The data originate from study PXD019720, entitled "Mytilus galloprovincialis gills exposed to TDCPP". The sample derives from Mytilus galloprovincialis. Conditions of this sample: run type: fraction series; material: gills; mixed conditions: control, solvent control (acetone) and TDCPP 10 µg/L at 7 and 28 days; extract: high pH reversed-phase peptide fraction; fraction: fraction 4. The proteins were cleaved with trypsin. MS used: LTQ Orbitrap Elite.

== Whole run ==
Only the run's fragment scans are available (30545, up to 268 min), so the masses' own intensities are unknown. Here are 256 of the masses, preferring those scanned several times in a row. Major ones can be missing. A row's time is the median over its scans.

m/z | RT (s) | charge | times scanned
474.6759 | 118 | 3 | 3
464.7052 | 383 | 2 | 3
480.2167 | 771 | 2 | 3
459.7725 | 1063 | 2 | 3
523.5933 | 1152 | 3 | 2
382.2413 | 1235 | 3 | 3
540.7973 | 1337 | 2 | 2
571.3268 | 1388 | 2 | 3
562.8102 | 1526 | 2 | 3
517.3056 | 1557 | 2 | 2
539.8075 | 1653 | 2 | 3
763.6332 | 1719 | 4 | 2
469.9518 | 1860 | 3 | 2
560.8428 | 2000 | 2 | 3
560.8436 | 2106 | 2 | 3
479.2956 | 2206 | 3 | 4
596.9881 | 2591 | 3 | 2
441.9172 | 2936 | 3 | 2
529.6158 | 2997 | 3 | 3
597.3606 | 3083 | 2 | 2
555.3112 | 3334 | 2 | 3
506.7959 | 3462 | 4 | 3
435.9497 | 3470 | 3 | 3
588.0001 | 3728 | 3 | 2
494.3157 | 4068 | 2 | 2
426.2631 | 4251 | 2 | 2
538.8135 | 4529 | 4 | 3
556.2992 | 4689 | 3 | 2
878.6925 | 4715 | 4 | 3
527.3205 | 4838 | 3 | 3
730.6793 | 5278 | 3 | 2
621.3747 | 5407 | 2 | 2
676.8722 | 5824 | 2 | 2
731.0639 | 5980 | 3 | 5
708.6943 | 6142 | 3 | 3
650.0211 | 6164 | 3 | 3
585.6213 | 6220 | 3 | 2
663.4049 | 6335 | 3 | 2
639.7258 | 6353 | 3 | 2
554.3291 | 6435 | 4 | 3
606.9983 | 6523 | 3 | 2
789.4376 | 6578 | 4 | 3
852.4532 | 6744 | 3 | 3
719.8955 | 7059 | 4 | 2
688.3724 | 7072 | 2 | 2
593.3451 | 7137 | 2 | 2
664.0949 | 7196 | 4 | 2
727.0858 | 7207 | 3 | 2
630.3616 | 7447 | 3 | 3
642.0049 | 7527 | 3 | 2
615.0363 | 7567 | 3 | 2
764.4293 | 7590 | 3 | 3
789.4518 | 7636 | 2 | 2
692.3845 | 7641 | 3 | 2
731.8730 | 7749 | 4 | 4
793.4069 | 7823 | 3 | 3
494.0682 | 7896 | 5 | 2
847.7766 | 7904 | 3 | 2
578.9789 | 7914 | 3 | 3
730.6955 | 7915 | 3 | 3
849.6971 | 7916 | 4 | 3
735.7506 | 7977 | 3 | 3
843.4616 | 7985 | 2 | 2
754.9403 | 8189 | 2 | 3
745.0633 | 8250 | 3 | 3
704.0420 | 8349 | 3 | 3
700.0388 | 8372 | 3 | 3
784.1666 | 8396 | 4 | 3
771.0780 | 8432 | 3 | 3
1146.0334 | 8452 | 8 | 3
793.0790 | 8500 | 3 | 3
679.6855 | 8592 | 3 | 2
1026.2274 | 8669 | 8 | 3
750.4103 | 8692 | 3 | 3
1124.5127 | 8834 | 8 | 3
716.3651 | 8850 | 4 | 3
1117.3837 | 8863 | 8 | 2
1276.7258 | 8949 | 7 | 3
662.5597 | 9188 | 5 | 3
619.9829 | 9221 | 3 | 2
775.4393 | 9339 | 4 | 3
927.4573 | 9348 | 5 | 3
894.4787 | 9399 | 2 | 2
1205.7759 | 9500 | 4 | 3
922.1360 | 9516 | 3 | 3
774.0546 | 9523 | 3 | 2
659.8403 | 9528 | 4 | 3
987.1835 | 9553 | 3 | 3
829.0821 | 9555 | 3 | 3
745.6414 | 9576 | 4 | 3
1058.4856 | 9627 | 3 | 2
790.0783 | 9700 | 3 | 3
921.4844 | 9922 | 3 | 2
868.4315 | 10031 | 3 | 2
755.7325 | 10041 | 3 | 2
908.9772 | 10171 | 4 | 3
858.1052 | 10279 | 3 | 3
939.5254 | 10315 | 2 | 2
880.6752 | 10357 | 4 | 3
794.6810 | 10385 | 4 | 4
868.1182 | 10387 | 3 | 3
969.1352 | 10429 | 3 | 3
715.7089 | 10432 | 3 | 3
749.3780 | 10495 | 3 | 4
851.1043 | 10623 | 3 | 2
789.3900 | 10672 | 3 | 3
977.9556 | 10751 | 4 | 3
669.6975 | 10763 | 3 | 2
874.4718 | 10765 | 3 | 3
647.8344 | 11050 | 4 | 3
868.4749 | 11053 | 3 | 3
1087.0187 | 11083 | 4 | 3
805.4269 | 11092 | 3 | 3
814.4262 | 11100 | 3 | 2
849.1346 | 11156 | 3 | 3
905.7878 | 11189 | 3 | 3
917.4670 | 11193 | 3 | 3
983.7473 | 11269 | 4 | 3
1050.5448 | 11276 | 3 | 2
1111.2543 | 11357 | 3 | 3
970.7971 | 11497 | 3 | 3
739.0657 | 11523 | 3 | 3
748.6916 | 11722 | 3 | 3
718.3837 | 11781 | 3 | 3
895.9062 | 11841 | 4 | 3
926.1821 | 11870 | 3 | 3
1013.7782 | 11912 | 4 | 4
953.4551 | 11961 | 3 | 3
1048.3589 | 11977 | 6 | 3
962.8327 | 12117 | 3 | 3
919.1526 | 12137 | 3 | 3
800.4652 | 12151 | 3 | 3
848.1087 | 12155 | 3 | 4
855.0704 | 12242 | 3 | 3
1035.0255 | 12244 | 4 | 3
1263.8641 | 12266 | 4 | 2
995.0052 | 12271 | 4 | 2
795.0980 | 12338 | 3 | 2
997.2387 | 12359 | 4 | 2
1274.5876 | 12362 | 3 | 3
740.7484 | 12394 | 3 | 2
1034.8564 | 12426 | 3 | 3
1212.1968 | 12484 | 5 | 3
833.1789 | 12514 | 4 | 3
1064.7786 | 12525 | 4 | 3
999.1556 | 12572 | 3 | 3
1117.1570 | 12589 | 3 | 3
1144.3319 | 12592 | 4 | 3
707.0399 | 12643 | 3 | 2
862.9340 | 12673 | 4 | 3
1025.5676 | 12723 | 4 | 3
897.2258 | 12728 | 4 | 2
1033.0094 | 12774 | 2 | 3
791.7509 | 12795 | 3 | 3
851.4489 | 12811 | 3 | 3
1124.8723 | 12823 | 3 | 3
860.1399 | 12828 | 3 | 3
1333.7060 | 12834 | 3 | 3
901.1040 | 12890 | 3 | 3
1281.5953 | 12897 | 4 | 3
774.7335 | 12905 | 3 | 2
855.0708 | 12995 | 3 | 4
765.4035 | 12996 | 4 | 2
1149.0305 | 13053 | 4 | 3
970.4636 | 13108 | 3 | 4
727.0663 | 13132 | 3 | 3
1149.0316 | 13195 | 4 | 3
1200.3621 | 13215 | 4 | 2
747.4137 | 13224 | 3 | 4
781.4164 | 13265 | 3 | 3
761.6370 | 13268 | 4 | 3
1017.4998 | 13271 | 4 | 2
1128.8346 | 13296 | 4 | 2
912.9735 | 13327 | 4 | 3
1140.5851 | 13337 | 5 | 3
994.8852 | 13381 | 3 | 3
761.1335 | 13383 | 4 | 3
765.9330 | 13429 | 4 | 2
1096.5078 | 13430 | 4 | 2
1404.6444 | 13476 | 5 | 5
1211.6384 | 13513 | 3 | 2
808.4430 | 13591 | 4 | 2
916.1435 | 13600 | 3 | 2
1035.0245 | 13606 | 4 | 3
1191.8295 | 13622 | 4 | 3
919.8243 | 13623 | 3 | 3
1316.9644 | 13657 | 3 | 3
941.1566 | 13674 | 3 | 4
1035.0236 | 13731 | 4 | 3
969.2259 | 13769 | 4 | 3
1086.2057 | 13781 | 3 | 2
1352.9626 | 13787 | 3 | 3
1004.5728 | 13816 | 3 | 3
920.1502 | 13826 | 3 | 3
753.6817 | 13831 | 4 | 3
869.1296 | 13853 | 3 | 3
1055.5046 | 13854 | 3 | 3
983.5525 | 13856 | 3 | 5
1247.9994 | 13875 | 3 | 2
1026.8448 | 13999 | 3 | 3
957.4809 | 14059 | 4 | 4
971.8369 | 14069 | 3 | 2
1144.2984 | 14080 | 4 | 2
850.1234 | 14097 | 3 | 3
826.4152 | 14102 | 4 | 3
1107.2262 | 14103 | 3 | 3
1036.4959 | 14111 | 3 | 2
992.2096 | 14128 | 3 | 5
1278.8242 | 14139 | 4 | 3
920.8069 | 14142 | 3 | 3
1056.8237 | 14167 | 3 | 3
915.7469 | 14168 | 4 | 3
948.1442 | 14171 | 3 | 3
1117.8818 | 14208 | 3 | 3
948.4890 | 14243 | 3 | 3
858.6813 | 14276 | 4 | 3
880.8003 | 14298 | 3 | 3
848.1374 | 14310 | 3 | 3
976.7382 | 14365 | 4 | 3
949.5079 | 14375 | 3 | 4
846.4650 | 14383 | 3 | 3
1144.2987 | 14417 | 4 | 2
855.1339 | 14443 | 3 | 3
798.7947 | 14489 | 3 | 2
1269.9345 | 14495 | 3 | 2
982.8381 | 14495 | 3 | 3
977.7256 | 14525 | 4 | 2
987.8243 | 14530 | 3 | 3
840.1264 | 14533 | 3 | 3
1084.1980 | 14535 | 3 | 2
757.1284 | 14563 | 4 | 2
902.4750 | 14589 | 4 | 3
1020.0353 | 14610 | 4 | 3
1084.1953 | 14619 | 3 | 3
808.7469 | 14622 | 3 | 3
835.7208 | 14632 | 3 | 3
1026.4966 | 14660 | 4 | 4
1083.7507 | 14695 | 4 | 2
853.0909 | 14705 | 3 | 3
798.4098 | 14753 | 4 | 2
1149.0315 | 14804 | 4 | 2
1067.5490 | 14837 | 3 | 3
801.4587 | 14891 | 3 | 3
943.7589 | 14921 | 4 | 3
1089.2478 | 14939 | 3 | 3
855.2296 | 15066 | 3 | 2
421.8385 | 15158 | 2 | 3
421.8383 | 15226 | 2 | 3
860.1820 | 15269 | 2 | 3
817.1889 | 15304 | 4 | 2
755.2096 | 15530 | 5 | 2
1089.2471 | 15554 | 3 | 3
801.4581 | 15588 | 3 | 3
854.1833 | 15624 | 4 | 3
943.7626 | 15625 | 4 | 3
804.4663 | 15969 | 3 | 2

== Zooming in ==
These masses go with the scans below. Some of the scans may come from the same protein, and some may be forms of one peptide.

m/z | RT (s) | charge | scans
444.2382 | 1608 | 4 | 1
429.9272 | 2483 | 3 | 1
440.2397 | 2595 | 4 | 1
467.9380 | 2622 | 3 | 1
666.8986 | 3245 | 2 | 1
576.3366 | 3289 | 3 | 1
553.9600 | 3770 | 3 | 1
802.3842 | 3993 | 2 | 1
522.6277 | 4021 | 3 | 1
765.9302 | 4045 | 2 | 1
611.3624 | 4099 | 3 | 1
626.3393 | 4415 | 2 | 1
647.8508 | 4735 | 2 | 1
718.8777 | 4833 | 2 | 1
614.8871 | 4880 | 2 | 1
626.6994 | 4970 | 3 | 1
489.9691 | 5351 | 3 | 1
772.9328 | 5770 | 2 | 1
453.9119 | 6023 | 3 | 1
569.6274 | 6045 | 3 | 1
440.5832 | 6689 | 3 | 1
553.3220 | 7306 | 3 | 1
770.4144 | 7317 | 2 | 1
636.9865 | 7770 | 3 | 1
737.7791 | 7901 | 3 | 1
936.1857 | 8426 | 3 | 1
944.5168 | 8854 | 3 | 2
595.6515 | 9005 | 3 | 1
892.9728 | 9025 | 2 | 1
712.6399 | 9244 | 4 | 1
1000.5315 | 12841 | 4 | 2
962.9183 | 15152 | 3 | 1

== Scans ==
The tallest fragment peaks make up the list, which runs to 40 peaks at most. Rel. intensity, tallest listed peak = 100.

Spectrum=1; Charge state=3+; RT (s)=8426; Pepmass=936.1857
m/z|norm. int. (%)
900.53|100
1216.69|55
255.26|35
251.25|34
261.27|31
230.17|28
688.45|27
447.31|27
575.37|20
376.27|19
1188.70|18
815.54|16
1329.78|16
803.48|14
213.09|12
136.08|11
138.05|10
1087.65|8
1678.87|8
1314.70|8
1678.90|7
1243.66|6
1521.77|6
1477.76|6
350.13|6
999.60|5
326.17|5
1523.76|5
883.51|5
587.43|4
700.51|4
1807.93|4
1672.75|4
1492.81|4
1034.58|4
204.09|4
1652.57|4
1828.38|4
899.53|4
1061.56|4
Proposed sequence: [TMT6plex]-K[TMT6plex]LDTGNEIYADEVPDLQAK[TMT6plex] 99%
Source protein: Nesprin-1 (MGAL_10B092269, A0A8B6GHV0)
Marked peaks: {"imm. Y": 136.08, "int. PD": 213.09, "cleaved tag": 230.17, "int. EVP": 326.17, "int. YAD": 350.13, "y1": 376.27, "y2": 447.31, "y3": 575.37, "b1": 587.43, "y4": 688.45, "b2": 700.51, "y5": 803.48, "b3": 815.54, "y6-17": 883.51, "y6": 900.53, "y7": 999.60, "b6": 1087.65, "a7": 1188.70, "b7": 1216.69, "y9": 1243.66, "y10": 1314.70, "b8": 1329.78, "y11": 1477.76, "b11": 1678.90, "b12": 1807.93}

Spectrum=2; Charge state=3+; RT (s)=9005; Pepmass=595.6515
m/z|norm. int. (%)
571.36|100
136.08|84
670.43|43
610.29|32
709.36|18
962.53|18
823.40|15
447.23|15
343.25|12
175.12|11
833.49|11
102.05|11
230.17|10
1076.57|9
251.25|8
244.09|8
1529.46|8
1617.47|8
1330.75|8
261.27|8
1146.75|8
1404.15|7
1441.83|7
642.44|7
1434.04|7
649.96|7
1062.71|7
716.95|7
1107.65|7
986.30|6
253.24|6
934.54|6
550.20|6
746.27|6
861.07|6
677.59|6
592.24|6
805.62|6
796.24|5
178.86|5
Proposed sequence: [TMT6plex]-IIDVYENVYSGQR 99%
Source protein: non-specific serine/threonine protein kinase (MGAL_10B001081, A0A8B6HD03)
Marked peaks: {"imm. E": 102.05, "imm. Y": 136.08, "y1": 175.12, "cleaved tag": 230.17, "int. EN": 244.09, "b1": 343.25, "y4": 447.23, "b3": 571.36, "y5": 610.29, "a4": 642.44, "b4": 670.43, "y6": 709.36, "y7": 823.40, "b5": 833.49, "a6": 934.54, "b6": 962.53, "b7": 1076.57}

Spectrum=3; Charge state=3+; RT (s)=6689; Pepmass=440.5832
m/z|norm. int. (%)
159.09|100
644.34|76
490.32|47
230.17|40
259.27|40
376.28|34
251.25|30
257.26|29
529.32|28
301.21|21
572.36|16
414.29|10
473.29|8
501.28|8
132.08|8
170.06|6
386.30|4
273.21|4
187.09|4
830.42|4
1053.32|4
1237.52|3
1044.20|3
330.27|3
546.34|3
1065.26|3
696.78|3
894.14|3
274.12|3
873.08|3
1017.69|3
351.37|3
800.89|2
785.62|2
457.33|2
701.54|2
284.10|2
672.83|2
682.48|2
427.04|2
Proposed sequence: [TMT6plex]-ALDDWNK[TMT6plex] 99%
Source protein: Tetraspanin (MGAL_10B080476, A0A8B6HS44)
Marked peaks: {"imm. W": 159.09, "cleaved tag": 230.17, "a1": 273.21, "b1": 301.21, "y1": 376.28, "a2": 386.30, "b2": 414.29, "y2-17": 473.29, "y2": 490.32, "b3": 529.32, "b4": 644.34, "b5": 830.42}

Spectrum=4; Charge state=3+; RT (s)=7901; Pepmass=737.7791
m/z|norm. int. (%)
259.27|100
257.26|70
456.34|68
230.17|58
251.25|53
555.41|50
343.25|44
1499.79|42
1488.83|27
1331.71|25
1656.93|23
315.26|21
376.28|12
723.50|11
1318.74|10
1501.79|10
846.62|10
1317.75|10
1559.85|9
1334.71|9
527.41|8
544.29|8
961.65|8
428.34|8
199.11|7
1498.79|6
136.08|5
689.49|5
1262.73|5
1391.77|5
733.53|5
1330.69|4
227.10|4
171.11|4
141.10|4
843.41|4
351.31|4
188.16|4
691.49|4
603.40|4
Proposed sequence: [TMT6plex]-LLVPAPEGEDDLK[TMT6plex]K[TMT6plex] 99%
Source protein: Protein quaking (MGAL_10B065331, A0A8B6EVJ5)
Marked peaks: {"int. PE-28": 199.11, "int. PE": 227.10, "cleaved tag": 230.17, "a1": 315.26, "b1": 343.25, "y1": 376.28, "a2": 428.34, "b2": 456.34, "a3": 527.41, "b3": 555.41, "b5": 723.50, "y2": 733.53, "y3": 846.62, "y4": 961.65, "y7": 1262.73, "y8": 1391.77, "y9": 1488.83, "y11": 1656.93}

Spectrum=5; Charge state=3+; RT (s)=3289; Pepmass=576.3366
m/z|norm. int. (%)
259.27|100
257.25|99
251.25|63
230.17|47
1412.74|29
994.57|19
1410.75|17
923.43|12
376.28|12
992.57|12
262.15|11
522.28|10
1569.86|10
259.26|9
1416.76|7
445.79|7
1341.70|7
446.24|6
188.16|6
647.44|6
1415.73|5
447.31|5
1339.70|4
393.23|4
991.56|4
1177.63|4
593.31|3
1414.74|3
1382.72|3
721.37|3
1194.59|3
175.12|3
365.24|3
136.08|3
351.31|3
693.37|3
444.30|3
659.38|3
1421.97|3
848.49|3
Proposed sequence: [TMT6plex]-YEAQSDK[TMT6plex]AK[TMT6plex] 90%
Source protein: vesicle-fusing ATPase (MGAL_10B041428, A0A8B6GF72)
Marked peaks: {"imm. Y": 136.08, "cleaved tag": 230.17, "a1": 365.24, "y1": 376.28, "b1": 393.23, "y2": 447.31, "b2": 522.28, "b3": 593.31, "a4": 693.37, "b4": 721.37, "b6": 923.43}

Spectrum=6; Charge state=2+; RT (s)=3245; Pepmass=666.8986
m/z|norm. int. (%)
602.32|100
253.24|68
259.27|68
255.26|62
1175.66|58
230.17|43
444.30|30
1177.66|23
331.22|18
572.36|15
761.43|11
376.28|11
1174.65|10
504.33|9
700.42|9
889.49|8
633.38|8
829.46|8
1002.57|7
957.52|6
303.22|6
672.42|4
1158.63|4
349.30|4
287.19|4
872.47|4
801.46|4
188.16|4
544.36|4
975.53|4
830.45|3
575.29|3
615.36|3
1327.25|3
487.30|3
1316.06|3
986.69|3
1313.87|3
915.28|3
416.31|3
Proposed sequence: [TMT6plex]-TLQQEQK[TMT6plex] 99%
Source protein: Nesprin-1 (MGAL_10B092269, A0A8B6GHV0)
Marked peaks: {"cleaved tag": 230.17, "a1": 303.22, "b1": 331.22, "y1": 376.28, "a2": 416.31, "b2": 444.30, "y2-17": 487.30, "y2": 504.33, "a3": 544.36, "b3": 572.36, "y3-18": 615.36, "y3": 633.38, "a4": 672.42, "b4": 700.42, "y4": 761.43, "a5": 801.46, "b5": 829.46, "y5-17": 872.47, "y5": 889.49, "b6": 957.52, "y6": 1002.57}

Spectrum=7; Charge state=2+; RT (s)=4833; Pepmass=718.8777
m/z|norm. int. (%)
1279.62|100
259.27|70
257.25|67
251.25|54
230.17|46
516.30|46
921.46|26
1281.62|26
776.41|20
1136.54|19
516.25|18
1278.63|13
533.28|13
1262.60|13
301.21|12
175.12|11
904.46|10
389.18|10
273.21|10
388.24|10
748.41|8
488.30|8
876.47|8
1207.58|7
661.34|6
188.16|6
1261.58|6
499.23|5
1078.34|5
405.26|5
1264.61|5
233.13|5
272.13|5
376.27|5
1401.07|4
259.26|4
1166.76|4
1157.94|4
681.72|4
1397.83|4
Proposed sequence: [TMT6plex]-ASQPYQPFNR 99%
Source protein: Syntaxin-binding protein 1 (MGAL_10B055939, A0A8B6D5V0)
Marked peaks: {"y1": 175.12, "cleaved tag": 230.17, "y2-17": 272.13, "a1": 273.21, "b1": 301.21, "b2": 388.24, "int. QPY": 389.18, "a3": 488.30, "y4-17": 516.25, "b3": 516.30, "y4": 533.28, "y5": 661.34, "a5": 748.41, "b5": 776.41, "a6": 876.47, "b6": 904.46, "y7": 921.46, "y9": 1136.54}

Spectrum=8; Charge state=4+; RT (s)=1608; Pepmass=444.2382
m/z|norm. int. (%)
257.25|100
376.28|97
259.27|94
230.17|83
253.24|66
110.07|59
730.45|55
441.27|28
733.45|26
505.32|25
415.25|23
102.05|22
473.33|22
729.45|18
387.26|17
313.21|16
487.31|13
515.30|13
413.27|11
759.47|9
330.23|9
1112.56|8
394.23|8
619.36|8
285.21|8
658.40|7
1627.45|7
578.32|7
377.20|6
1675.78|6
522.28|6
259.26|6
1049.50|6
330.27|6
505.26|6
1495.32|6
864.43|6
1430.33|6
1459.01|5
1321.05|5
Proposed sequence: [TMT6plex]-M[Oxidation]QHLRDENEK[TMT6plex] 99%
Source protein: Tropomyosin (MGAL_10B038529, A0A8B6F509)
Marked peaks: {"imm. E": 102.05, "imm. H": 110.07, "cleaved tag": 230.17, "y1": 376.28, "b1": 377.20, "b2-64": 441.27, "y2-18": 487.31, "b2": 505.26, "y2": 505.32, "int. HLRD": 522.28, "b3-64": 578.32, "y3": 619.36}

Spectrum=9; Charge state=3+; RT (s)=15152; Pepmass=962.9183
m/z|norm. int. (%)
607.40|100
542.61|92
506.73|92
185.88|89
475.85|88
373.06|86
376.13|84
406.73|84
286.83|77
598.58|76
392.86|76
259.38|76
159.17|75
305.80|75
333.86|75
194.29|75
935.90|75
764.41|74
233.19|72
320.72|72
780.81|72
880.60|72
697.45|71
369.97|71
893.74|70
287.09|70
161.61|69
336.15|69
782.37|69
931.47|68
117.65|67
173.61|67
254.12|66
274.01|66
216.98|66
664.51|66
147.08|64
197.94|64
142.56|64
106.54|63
Proposed sequence: no confident match

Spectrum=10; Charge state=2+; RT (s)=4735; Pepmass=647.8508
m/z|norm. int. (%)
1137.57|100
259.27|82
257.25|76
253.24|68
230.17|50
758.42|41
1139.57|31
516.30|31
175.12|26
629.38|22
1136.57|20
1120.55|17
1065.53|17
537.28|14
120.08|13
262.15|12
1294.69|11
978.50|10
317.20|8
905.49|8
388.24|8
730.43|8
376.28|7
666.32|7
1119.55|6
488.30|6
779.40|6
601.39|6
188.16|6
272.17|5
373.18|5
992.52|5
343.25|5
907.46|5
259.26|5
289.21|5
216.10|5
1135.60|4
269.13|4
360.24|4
Proposed sequence: [TMT6plex]-SAQLEFSQR 99%
Source protein: Tropomyosin (MGAL_10B038529, A0A8B6F509)
Marked peaks: {"imm. F": 120.08, "y1": 175.12, "cleaved tag": 230.17, "a1": 289.21, "b1": 317.20, "a2": 360.24, "y3-17": 373.18, "b2": 388.24, "a3": 488.30, "b3": 516.30, "y4": 537.28, "a4": 601.39, "b4": 629.38, "y5": 666.32, "a5": 730.43, "b5": 758.42, "y6": 779.40, "b6": 905.49, "y7": 907.46, "y8": 978.50, "b7": 992.52, "precursor": 1294.69}

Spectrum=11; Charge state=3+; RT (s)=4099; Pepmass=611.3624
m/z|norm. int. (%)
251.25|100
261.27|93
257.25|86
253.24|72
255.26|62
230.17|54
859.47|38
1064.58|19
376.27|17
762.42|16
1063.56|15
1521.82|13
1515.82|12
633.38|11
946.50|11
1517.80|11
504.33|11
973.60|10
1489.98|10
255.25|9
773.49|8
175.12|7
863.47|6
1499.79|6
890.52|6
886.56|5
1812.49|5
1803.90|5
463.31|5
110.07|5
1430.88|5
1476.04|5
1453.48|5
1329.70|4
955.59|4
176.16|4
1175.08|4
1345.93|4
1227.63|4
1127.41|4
Proposed sequence: [TMT6plex]-K[TMT6plex]GELSPEEQK[TMT6plex] 99%
Source protein: Acetyl-CoA hydrolase (MGAL_10B076283, A0A8B6CDR5)
Marked peaks: {"cleaved tag": 230.17, "y1": 376.27, "y2": 504.33, "y3": 633.38, "y4": 762.42, "b3": 773.49, "y5": 859.47, "b4": 886.56, "y6": 946.50, "b5-18": 955.59, "b5": 973.60, "y9-18": 1227.63}

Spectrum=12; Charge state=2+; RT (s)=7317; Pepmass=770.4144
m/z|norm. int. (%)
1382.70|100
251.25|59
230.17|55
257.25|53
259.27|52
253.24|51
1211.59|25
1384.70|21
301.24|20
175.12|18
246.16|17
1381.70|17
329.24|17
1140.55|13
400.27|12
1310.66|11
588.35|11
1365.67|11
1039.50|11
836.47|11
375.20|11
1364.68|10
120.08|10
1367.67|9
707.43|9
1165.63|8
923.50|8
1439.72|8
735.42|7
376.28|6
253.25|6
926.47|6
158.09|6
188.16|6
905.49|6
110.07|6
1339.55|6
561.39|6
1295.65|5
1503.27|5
Proposed sequence: [TMT6plex]-VATSFTSLEEAR 99%
Source protein: Spermatogenesis-associated protein 17 (MGAL_10B013482, A0A8B6H2Z9)
Marked peaks: {"imm. F": 120.08, "y1-17": 158.09, "y1": 175.12, "cleaved tag": 230.17, "y2": 246.16, "a1": 301.24, "b1": 329.24, "y3": 375.20, "b2": 400.27, "b4": 588.35, "a5": 707.43, "b5": 735.42, "b6": 836.47, "b7-18": 905.49, "b7": 923.50, "y9": 1039.50, "y10": 1140.55, "b9": 1165.63, "y11": 1211.59}

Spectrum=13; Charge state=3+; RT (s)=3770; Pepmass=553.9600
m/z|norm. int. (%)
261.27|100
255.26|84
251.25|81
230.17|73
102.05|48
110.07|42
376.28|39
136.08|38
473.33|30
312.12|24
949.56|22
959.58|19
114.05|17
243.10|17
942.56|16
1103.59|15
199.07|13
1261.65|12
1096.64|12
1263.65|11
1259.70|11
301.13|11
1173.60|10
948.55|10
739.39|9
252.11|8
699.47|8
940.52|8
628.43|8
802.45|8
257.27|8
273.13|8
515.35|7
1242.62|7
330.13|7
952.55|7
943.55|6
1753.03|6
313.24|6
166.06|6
Proposed sequence: [Acetyl]-AESAYHNEALRK[TMT6plex] 99%
Source protein: Uncharacterized protein (MGAL_10B055846, A0A8B6FNK9)
Marked peaks: {"imm. E": 102.05, "imm. H": 110.07, "b1": 114.05, "imm. Y": 136.08, "cleaved tag": 230.17, "b2": 243.10, "b3-18": 312.12, "b3": 330.13, "y1": 376.28, "y2-17": 515.35, "y3-17": 628.43, "y4-17": 699.47, "y6-17": 942.56, "y6": 959.58, "y7": 1096.64, "y8": 1259.70}

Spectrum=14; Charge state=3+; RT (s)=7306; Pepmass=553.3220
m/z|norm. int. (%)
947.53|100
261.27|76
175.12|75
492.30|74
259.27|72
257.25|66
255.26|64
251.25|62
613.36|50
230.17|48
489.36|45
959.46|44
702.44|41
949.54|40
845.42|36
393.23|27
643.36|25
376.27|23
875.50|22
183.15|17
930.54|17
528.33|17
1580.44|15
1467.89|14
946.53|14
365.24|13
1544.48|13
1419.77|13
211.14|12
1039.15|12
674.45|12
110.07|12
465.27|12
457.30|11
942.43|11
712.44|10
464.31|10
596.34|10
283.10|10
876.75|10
Proposed sequence: [TMT6plex]-NLADSDNPILK[TMT6plex] 99%
Source protein: non-specific serine/threonine protein kinase (MGAL_10B001081, A0A8B6HD03)
Marked peaks: {"cleaved tag": 230.17, "y1": 376.27, "b2": 457.30, "y2": 489.36, "b3": 528.33, "b4": 643.36, "b6": 845.42, "b7-17": 942.43, "b7": 959.46}

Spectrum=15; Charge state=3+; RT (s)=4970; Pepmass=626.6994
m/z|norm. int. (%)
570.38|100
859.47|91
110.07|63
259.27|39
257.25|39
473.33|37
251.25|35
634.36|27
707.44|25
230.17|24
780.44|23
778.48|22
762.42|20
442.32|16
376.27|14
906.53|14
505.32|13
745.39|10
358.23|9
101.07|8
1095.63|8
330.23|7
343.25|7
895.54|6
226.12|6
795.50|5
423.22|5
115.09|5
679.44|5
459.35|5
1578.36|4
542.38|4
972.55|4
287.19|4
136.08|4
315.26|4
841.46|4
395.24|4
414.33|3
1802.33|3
Proposed sequence: [TMT6plex]-LVQHAQIPQEEK[TMT6plex] 99%
Source protein: Syntaxin-binding protein 1 (MGAL_10B055939, A0A8B6D5V0)
Marked peaks: {"imm. Q": 101.07, "imm. H": 110.07, "int. PQ": 226.12, "cleaved tag": 230.17, "a1": 315.26, "b1": 343.25, "y1": 376.27, "a2": 414.33, "b2": 442.32, "y2": 505.32, "a3": 542.38, "b3": 570.38, "y3": 634.36, "a4": 679.44, "b4": 707.44, "y4-17": 745.39, "y4": 762.42, "b5": 778.48, "y5-18": 841.46, "y5": 859.47, "b6": 906.53, "y6": 972.55}

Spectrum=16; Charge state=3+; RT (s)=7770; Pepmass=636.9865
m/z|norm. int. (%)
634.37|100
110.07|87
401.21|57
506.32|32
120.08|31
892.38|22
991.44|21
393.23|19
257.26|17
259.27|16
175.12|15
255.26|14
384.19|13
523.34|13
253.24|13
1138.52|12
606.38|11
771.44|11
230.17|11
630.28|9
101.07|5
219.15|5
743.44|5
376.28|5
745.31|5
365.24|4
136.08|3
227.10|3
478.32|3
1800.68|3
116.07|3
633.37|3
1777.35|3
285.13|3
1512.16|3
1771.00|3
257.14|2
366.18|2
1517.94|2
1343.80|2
Proposed sequence: [TMT6plex]-YLQHFVFDNDPER 99%
Source protein: PNPLA domain-containing protein (MGAL_10B089083, A0A8B6FL44)
Marked peaks: {"imm. Q": 101.07, "imm. H": 110.07, "imm. F": 120.08, "imm. Y": 136.08, "y1": 175.12, "int. PE": 227.10, "cleaved tag": 230.17, "int. HF-28": 257.14, "int. HF": 285.13, "a1": 365.24, "y3-17": 384.19, "b1": 393.23, "y3": 401.21, "a2": 478.32, "b2": 506.32, "a3": 606.38, "y5": 630.28, "b3": 634.37, "a4": 743.44, "y6": 745.31, "b4": 771.44, "y7": 892.38, "y8": 991.44, "y9": 1138.52}

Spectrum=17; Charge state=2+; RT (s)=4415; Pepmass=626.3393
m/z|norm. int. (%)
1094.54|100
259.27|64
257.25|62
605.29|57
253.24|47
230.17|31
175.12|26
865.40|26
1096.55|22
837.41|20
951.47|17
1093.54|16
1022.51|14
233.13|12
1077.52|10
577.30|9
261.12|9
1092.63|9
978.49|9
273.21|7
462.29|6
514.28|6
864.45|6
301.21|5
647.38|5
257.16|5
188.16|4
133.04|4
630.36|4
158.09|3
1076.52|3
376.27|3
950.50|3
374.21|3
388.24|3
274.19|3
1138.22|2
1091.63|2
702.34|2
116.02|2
Proposed sequence: [TMT6plex]-ASGC[Carbamidomethyl]PYIVR 99%
Source protein: non-specific serine/threonine protein kinase (MGAL_10B001081, A0A8B6HD03)
Marked peaks: {"imm. C(cam)": 133.04, "y1-17": 158.09, "y1": 175.12, "cleaved tag": 230.17, "y2-17": 257.16, "a1": 273.21, "y2": 274.19, "b1": 301.21, "int. PYI": 374.21, "b2": 388.24, "a4": 577.30, "b4": 605.29, "y5-17": 630.36, "y5": 647.38, "b5": 702.34, "a6": 837.41, "b6": 865.40, "a7": 950.50, "y8": 951.47, "b7": 978.49}

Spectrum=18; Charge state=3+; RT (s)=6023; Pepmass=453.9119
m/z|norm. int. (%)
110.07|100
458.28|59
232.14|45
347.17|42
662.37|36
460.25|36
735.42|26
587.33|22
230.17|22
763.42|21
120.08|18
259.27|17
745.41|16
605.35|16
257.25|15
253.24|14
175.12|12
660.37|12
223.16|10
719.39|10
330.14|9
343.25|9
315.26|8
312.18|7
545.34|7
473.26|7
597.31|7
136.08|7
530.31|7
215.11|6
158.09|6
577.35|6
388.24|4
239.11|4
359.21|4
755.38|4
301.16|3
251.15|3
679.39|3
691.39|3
Proposed sequence: [TMT6plex]-AYLGEHEVGR 65%
Source protein: a variant or close relative of Nesprin-1 (MGAL_10B092269, A0A8B6GHV0), if the peptide is right
Marked peaks: {"imm. H": 110.07, "imm. Y": 136.08, "y1-17": 158.09, "y1": 175.12, "y2-17": 215.11, "cleaved tag": 230.17, "y2": 232.14, "y4": 460.25, "b3": 577.35, "y5": 597.31, "a5": 735.42, "b5-18": 745.41, "b5": 763.42}

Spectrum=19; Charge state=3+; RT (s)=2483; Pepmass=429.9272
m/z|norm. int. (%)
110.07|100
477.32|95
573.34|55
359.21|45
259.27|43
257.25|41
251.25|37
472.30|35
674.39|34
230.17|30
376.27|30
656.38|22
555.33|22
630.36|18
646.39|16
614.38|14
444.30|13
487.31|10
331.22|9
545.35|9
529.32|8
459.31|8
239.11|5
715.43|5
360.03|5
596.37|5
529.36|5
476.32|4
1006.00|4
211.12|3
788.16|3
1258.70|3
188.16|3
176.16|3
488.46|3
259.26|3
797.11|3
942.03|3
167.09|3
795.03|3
Proposed sequence: [TMT6plex]-EITTHTK[TMT6plex] 99%
Source protein: non-specific serine/threonine protein kinase (MGAL_10B001081, A0A8B6HD03)
Marked peaks: {"imm. H": 110.07, "int. TH-28": 211.12, "cleaved tag": 230.17, "int. TH": 239.11, "a1": 331.22, "b1": 359.21, "y1": 376.27, "a2": 444.30, "y2-18": 459.31, "b2": 472.30, "y2": 477.32, "a3": 545.35, "b3-18": 555.33, "b3": 573.34, "y3-18": 596.37, "y3": 614.38, "a4": 646.39, "b4-18": 656.38, "b4": 674.39, "y4": 715.43}

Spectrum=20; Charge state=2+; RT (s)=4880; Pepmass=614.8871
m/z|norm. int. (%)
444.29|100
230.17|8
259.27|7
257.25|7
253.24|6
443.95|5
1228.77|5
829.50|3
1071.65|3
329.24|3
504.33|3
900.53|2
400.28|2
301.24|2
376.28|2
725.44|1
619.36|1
Proposed sequence: [TMT6plex]-VAPIDQK[TMT6plex] 90%
Source protein: GH29D-like beta-sandwich domain-containing protein (MGAL_10B052895, A0A8B6BV77)
Marked peaks: {"cleaved tag": 230.17, "a1": 301.24, "b1": 329.24, "y1": 376.28, "b2": 400.28, "y2": 504.33, "y3": 619.36, "b5": 725.44, "y5": 829.50, "y6": 900.53, "precursor": 1228.77}

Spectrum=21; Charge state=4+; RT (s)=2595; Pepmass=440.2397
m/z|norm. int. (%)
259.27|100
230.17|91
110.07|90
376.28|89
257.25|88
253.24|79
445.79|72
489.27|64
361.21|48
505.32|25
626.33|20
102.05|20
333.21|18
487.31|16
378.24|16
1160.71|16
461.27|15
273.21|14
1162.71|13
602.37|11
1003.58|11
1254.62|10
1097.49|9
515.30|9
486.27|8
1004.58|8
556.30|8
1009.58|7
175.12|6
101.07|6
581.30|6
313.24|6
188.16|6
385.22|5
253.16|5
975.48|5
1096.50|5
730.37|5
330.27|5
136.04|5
Compared with scan 8, the neutral mass is about 15.99 Da lighter. The peaks in common include scan 8's y1 and y2. Moved by the same mass: that scan's b1 to 361.21, b2 to 489.27.
Proposed sequence: [TMT6plex]-MQHLRDENEK[TMT6plex] 99%
Source protein: Tropomyosin (MGAL_10B038529, A0A8B6F509)
Marked peaks: {"imm. Q": 101.07, "imm. E": 102.05, "imm. H": 110.07, "cleaved tag": 230.17, "y2^2+": 253.16, "a1": 333.21, "b1": 361.21, "y1": 376.28, "int. LRD": 385.22, "a2": 461.27, "y2-18": 487.31, "b2": 489.27, "y2": 505.32, "b3": 626.33}

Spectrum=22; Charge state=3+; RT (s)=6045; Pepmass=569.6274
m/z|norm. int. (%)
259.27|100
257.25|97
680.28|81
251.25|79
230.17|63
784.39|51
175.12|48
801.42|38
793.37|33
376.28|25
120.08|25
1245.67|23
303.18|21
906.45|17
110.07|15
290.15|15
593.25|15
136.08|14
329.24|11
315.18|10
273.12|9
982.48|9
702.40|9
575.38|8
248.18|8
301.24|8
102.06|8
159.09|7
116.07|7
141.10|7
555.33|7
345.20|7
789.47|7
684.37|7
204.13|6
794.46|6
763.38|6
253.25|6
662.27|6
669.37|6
Proposed sequence: [TMT6plex]-RWNDIISSSEDR 99%
Source protein: Nesprin-1 (MGAL_10B092269, A0A8B6GHV0)
Marked peaks: {"imm. E": 102.06, "imm. W": 159.09, "y1": 175.12, "cleaved tag": 230.17, "y2-17": 273.12, "y2": 290.15, "b2-17": 555.33, "y5": 593.25, "y6-18": 662.27, "b3-17": 669.37, "y6": 680.28, "b4-17": 784.39, "y7": 793.37, "b4": 801.42, "y8": 906.45}

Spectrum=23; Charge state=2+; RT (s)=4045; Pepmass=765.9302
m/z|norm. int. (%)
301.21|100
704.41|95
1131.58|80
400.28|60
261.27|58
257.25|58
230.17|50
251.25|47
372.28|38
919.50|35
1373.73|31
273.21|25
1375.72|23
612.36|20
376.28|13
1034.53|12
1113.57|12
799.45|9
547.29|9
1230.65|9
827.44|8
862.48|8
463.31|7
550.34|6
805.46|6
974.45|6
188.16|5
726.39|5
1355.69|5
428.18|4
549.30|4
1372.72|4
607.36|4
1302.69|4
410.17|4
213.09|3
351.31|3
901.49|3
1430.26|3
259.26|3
Proposed sequence: [TMT6plex]-AVPDGGTPGSSK[TMT6plex] 99%
Source protein: vesicle-fusing ATPase (MGAL_10B041428, A0A8B6GF72)
Marked peaks: {"int. PD": 213.09, "cleaved tag": 230.17, "a1": 273.21, "b1": 301.21, "a2": 372.28, "y1": 376.28, "b2": 400.28, "int. PDGGT": 428.18, "y2": 463.31, "y3": 550.34, "y4": 607.36, "b4": 612.36, "y5": 704.41, "b6": 726.39, "a7": 799.45, "y6": 805.46, "b7": 827.44, "y7": 862.48, "y8-18": 901.49, "y8": 919.50, "y9": 1034.53, "y10-18": 1113.57, "y10": 1131.58, "y11": 1230.65}

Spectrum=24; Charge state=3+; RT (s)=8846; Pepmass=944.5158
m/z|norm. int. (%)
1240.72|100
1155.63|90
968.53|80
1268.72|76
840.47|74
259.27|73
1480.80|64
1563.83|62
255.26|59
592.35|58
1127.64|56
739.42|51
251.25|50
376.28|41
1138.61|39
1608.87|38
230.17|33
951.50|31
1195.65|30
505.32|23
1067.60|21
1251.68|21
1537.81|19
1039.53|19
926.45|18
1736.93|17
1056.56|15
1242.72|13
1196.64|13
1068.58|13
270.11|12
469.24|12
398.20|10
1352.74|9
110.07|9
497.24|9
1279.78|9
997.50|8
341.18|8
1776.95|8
Proposed sequence: [TMT6plex]-GNQREELVIPDGVGAVQTFSEK[TMT6plex] 99%
Source protein: Protein quaking (MGAL_10B065331, A0A8B6EVJ5)
Marked peaks: {"cleaved tag": 230.17, "int. PDG": 270.11, "y1": 376.28, "int. PDGVGA": 497.24, "y2": 505.32, "y3": 592.35, "y4": 739.42, "y5": 840.47, "b6-17": 926.45, "y6-17": 951.50, "y6": 968.53, "b7-17": 1039.53, "b7": 1056.56, "y7": 1067.60, "a8": 1127.64, "b8": 1155.63, "y9": 1195.65, "a9": 1240.72, "b9-17": 1251.68, "b9": 1268.72, "b11": 1480.80, "b12": 1537.81, "y13": 1563.83}

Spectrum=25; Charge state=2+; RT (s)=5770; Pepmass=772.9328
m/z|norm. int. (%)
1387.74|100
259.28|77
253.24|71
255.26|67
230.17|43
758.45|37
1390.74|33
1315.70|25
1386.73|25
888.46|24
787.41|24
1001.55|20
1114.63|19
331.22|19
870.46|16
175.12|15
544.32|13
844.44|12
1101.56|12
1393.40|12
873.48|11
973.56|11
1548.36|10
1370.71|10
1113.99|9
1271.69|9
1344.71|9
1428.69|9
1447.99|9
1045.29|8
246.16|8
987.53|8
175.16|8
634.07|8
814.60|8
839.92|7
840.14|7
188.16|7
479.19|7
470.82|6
Proposed sequence: [TMT6plex]-TLNNDTIIANAR 99%
Source protein: Glucosamine-6-phosphate isomerase (MGAL_10B021220, A0A8B6CYQ8)
Marked peaks: {"y1": 175.12, "cleaved tag": 230.17, "y2": 246.16, "b1": 331.22, "y5": 544.32, "y7": 758.45, "b5": 787.41, "b6-18": 870.46, "y8": 873.48, "b6": 888.46, "a7": 973.56, "y9": 987.53, "b7": 1001.55, "y10": 1101.56, "b8": 1114.63}

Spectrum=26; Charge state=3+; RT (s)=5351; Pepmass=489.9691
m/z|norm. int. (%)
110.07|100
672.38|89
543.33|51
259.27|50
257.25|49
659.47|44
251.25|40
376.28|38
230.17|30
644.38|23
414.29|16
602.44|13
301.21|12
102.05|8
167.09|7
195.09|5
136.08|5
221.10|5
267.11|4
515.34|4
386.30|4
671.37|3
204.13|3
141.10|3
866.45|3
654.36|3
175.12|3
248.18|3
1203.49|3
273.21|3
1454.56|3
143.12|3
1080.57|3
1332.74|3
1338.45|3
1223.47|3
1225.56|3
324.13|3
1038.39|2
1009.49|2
Proposed sequence: [TMT6plex]-ALEEHGILK[TMT6plex] 99%
Source protein: PNPLA domain-containing protein (MGAL_10B089083, A0A8B6FL44)
Marked peaks: {"imm. E": 102.05, "imm. H": 110.07, "int. HG-28": 167.09, "int. HG": 195.09, "cleaved tag": 230.17, "int. EH": 267.11, "a1": 273.21, "b1": 301.21, "int. EHG": 324.13, "y1": 376.28, "a2": 386.30, "b2": 414.29, "a3": 515.34, "b3": 543.33, "y3": 602.44, "a4": 644.38, "b4-18": 654.36, "y4": 659.47, "b4": 672.38, "b6": 866.45}

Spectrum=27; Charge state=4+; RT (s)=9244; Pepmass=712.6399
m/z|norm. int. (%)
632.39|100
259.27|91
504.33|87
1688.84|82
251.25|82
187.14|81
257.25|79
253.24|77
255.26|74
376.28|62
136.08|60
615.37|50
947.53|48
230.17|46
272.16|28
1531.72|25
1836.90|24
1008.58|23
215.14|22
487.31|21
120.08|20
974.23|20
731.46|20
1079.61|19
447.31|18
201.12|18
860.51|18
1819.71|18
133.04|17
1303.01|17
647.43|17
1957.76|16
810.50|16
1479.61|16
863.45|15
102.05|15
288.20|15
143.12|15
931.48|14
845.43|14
Proposed sequence: [TMT6plex]-YK[TMT6plex]EEAPYYADVISEVQQK[TMT6plex] 99%
Source protein: Nesprin-1 (MGAL_10B092269, A0A8B6GHV0)
Marked peaks: {"imm. E": 102.05, "imm. Y": 136.08, "cleaved tag": 230.17, "y1": 376.28, "y2-17": 487.31, "y2": 504.33, "y3-17": 615.37, "y3": 632.39, "y4": 731.46, "y5": 860.51, "y6": 947.53, "b4": 1008.58, "b5": 1079.61, "b10": 1688.84}

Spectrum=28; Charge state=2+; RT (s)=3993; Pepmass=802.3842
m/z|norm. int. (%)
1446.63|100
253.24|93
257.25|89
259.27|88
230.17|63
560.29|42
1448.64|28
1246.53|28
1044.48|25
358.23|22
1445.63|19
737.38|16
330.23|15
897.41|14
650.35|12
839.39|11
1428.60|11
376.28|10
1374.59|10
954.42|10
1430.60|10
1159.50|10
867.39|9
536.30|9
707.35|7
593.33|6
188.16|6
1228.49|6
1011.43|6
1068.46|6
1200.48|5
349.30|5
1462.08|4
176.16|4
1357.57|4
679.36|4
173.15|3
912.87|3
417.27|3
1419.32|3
Proposed sequence: [TMT6plex]-QSDFC[Carbamidomethyl]SGGC[Carbamidomethyl]K[TMT6plex] 99%
Source protein: Cathepsin D (MGAL_10B023626, A0A8B6D4C8)
Marked peaks: {"cleaved tag": 230.17, "a1": 330.23, "b1": 358.23, "y1": 376.28, "a2": 417.27, "y2": 536.30, "b3": 560.29, "y3": 593.33, "y4": 650.35, "a4": 679.36, "b4": 707.35, "y5": 737.38, "a5": 839.39, "b5": 867.39, "y6": 897.41, "b6": 954.42, "b7": 1011.43, "y7": 1044.48, "b8": 1068.46, "y8": 1159.50, "b9": 1228.49, "y9": 1246.53}

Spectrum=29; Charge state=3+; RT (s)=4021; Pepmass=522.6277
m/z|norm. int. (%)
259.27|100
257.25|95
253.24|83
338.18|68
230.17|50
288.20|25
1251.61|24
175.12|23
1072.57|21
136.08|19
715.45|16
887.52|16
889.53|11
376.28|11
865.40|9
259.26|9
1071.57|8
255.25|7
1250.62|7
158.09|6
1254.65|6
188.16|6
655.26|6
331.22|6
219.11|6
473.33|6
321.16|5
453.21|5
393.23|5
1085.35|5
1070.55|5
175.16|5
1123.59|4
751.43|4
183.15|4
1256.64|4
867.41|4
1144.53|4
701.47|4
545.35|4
Proposed sequence: [TMT6plex]-K[TMT6plex]NPISDDYR 99%
Source protein: non-specific serine/threonine protein kinase (MGAL_10B001081, A0A8B6HD03)
Marked peaks: {"imm. Y": 136.08, "y1-17": 158.09, "y1": 175.12, "cleaved tag": 230.17, "y2-17": 321.16, "y2": 338.18, "y3": 453.21, "y5": 655.26, "b2": 701.47, "y7": 865.40}

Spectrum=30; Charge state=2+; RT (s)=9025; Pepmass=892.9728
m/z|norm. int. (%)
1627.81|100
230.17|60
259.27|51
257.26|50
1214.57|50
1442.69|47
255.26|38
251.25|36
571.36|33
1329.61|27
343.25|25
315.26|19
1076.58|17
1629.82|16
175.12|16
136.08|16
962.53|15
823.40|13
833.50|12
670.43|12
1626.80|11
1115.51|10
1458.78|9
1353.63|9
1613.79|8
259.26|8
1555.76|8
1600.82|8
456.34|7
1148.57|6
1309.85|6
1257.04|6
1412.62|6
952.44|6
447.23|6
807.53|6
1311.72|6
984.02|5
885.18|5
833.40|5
The same neutral mass as scan 2, at another charge and at about the same time. Recurring here: that scan's b3, b4, b5, b6, b7, y1, y4 and y7.
Proposed sequence: [TMT6plex]-IIDVYENVYSGQR 99%
Source protein: non-specific serine/threonine protein kinase (MGAL_10B001081, A0A8B6HD03)
Marked peaks: {"imm. Y": 136.08, "y1": 175.12, "cleaved tag": 230.17, "a1": 315.26, "b1": 343.25, "y4": 447.23, "b2": 456.34, "b3": 571.36, "b4": 670.43, "y7": 823.40, "b5": 833.50, "y8": 952.44, "b6": 962.53, "b7": 1076.58, "y9": 1115.51, "y10": 1214.57, "y11": 1329.61, "y12": 1442.69}

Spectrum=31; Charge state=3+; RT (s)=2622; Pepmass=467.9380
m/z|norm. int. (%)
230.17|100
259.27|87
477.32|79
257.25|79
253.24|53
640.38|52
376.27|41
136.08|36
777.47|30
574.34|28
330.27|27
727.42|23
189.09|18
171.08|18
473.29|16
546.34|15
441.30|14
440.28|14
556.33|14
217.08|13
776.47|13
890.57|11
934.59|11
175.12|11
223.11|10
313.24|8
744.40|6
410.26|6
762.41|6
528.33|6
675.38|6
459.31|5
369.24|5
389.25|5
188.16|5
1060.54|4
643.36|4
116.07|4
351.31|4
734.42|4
Proposed sequence: TDK[TMT6plex]TSYTK[TMT6plex] 99%
Source protein: Enolase-phosphatase E1 (MGAL_10B007810, A0A8B6D901)
Marked peaks: {"imm. Y": 136.08, "a2": 189.09, "b2": 217.08, "cleaved tag": 230.17, "y1": 376.27, "y2-18": 459.31, "y2": 477.32, "a3": 546.34, "b3-18": 556.33, "b3": 574.34, "y3": 640.38, "b4": 675.38, "y4": 727.42, "a5": 734.42, "b5-18": 744.40, "b5": 762.41}

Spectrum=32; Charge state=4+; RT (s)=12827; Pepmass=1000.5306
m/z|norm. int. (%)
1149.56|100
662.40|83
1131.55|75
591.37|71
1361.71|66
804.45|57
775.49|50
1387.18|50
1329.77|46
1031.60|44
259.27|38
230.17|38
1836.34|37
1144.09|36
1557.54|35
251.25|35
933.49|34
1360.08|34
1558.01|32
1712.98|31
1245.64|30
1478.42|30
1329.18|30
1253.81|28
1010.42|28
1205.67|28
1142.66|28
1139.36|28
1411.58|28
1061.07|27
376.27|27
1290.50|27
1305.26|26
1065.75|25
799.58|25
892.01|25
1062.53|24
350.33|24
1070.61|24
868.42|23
Proposed sequence: [TMT6plex]-SC[Carbamidomethyl]LTLEESLVNQAENPSLVIEDPTVQQLATNK[TMT6plex] 90%
Source protein: Signal transducer and activator of transcription 5B (MGAL_10B092482, A0A8B6EWX1)
Marked peaks: {"cleaved tag": 230.17, "y1": 376.27, "y3": 591.37, "y4": 662.40, "y5": 775.49, "b5": 804.45, "b6": 933.49, "y7": 1031.60, "b7": 1062.53, "b8-18": 1131.55, "b8": 1149.56, "b10": 1361.71}

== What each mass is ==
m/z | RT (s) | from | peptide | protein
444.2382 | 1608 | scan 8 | [TMT6plex]-M[Oxidation]QHLRDENEK[TMT6plex] | Tropomyosin (A0A8B6F509)
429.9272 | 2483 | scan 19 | [TMT6plex]-EITTHTK[TMT6plex] | non-specific serine/threonine protein kinase (A0A8B6HD03)
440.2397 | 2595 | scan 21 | [TMT6plex]-MQHLRDENEK[TMT6plex] | Tropomyosin (A0A8B6F509)
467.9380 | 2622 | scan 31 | TDK[TMT6plex]TSYTK[TMT6plex] | Enolase-phosphatase E1 (A0A8B6D901)
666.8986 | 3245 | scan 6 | [TMT6plex]-TLQQEQK[TMT6plex] | Nesprin-1 (A0A8B6GHV0)
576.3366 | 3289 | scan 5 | [TMT6plex]-YEAQSDK[TMT6plex]AK[TMT6plex] | vesicle-fusing ATPase (A0A8B6GF72)
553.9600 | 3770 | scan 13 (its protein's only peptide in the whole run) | [Acetyl]-AESAYHNEALRK[TMT6plex] | Uncharacterized protein (A0A8B6FNK9) (rests on one peptide)
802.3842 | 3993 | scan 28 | [TMT6plex]-QSDFC[Carbamidomethyl]SGGC[Carbamidomethyl]K[TMT6plex] | Cathepsin D (A0A8B6D4C8)
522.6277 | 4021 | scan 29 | [TMT6plex]-K[TMT6plex]NPISDDYR | non-specific serine/threonine protein kinase (A0A8B6HD03)
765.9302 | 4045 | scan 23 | [TMT6plex]-AVPDGGTPGSSK[TMT6plex] | vesicle-fusing ATPase (A0A8B6GF72)
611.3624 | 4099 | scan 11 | [TMT6plex]-K[TMT6plex]GELSPEEQK[TMT6plex] | Acetyl-CoA hydrolase (A0A8B6CDR5)
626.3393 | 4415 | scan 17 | [TMT6plex]-ASGC[Carbamidomethyl]PYIVR | non-specific serine/threonine protein kinase (A0A8B6HD03)
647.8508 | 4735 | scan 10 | [TMT6plex]-SAQLEFSQR | Tropomyosin (A0A8B6F509)
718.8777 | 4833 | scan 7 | [TMT6plex]-ASQPYQPFNR | Syntaxin-binding protein 1 (A0A8B6D5V0)
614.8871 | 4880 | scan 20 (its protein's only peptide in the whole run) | [TMT6plex]-VAPIDQK[TMT6plex] | GH29D-like beta-sandwich domain-containing protein (A0A8B6BV77) (rests on one peptide)
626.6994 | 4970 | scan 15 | [TMT6plex]-LVQHAQIPQEEK[TMT6plex] | Syntaxin-binding protein 1 (A0A8B6D5V0)
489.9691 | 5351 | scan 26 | [TMT6plex]-ALEEHGILK[TMT6plex] | PNPLA domain-containing protein (A0A8B6FL44)
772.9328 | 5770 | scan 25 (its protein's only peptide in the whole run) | [TMT6plex]-TLNNDTIIANAR | Glucosamine-6-phosphate isomerase (A0A8B6CYQ8) (rests on one peptide)
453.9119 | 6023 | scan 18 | [TMT6plex]-AYLGEHEVGR (uncertain) | a variant or close relative of Nesprin-1 (A0A8B6GHV0), if the peptide is right
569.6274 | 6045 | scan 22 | [TMT6plex]-RWNDIISSSEDR | Nesprin-1 (A0A8B6GHV0)
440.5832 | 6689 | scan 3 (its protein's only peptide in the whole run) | [TMT6plex]-ALDDWNK[TMT6plex] | Tetraspanin (A0A8B6HS44) (rests on one peptide)
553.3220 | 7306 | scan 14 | [TMT6plex]-NLADSDNPILK[TMT6plex] | non-specific serine/threonine protein kinase (A0A8B6HD03)
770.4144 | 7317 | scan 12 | [TMT6plex]-VATSFTSLEEAR | Spermatogenesis-associated protein 17 (A0A8B6H2Z9)
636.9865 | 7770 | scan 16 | [TMT6plex]-YLQHFVFDNDPER | PNPLA domain-containing protein (A0A8B6FL44)
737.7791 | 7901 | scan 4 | [TMT6plex]-LLVPAPEGEDDLK[TMT6plex]K[TMT6plex] | Protein quaking (A0A8B6EVJ5)
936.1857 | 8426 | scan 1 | [TMT6plex]-K[TMT6plex]LDTGNEIYADEVPDLQAK[TMT6plex] | Nesprin-1 (A0A8B6GHV0)
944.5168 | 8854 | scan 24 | [TMT6plex]-GNQREELVIPDGVGAVQTFSEK[TMT6plex] | Protein quaking (A0A8B6EVJ5)
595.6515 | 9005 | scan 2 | [TMT6plex]-IIDVYENVYSGQR | non-specific serine/threonine protein kinase (A0A8B6HD03)
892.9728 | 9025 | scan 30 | [TMT6plex]-IIDVYENVYSGQR | non-specific serine/threonine protein kinase (A0A8B6HD03)
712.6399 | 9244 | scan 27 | [TMT6plex]-YK[TMT6plex]EEAPYYADVISEVQQK[TMT6plex] | Nesprin-1 (A0A8B6GHV0)
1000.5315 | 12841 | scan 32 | [TMT6plex]-SC[Carbamidomethyl]LTLEESLVNQAENPSLVIEDPTVQQLATNK[TMT6plex] | Signal transducer and activator of transcription 5B (A0A8B6EWX1)
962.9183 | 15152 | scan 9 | unassigned | -

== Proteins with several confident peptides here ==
- Scans 1, 6, 22 and 27: 4 peptides of Nesprin-1 (MGAL_10B092269, A0A8B6GHV0). These scans cover residues 1051-1057, 1651-1662, 1803-1821 and 2255-2272 of its 2602 residues. Scan 18 may belong here too.
- Scans 2, 14, 17, 19, 29 and 30: 5 peptides of non-specific serine/threonine protein kinase (MGAL_10B001081, A0A8B6HD03). These scans cover residues 15-23, 70-91, 172-178 and 334-344 of its 355 residues.
- Scans 4 and 24: 2 peptides of Protein quaking (MGAL_10B065331, A0A8B6EVJ5). These scans cover residues 56-77 and 170-183 of its 387 residues.
- Scans 5 and 23: 2 peptides of vesicle-fusing ATPase (MGAL_10B041428, A0A8B6GF72). These scans cover residues 60-68 and 97-108 of its 460 residues.
- Scans 7 and 15: 2 peptides of Syntaxin-binding protein 1 (MGAL_10B055939, A0A8B6D5V0). These scans cover residues 429-440 and 500-509 of its 531 residues.
- Scans 8, 10 and 21: 2 peptides of Tropomyosin (MGAL_10B038529, A0A8B6F509). These scans cover residues 17-26 and 35-43 of its 227 residues.
- Scans 16 and 26: 2 peptides of PNPLA domain-containing protein (MGAL_10B089083, A0A8B6FL44). These scans cover residues 95-103 and 403-415 of its 443 residues.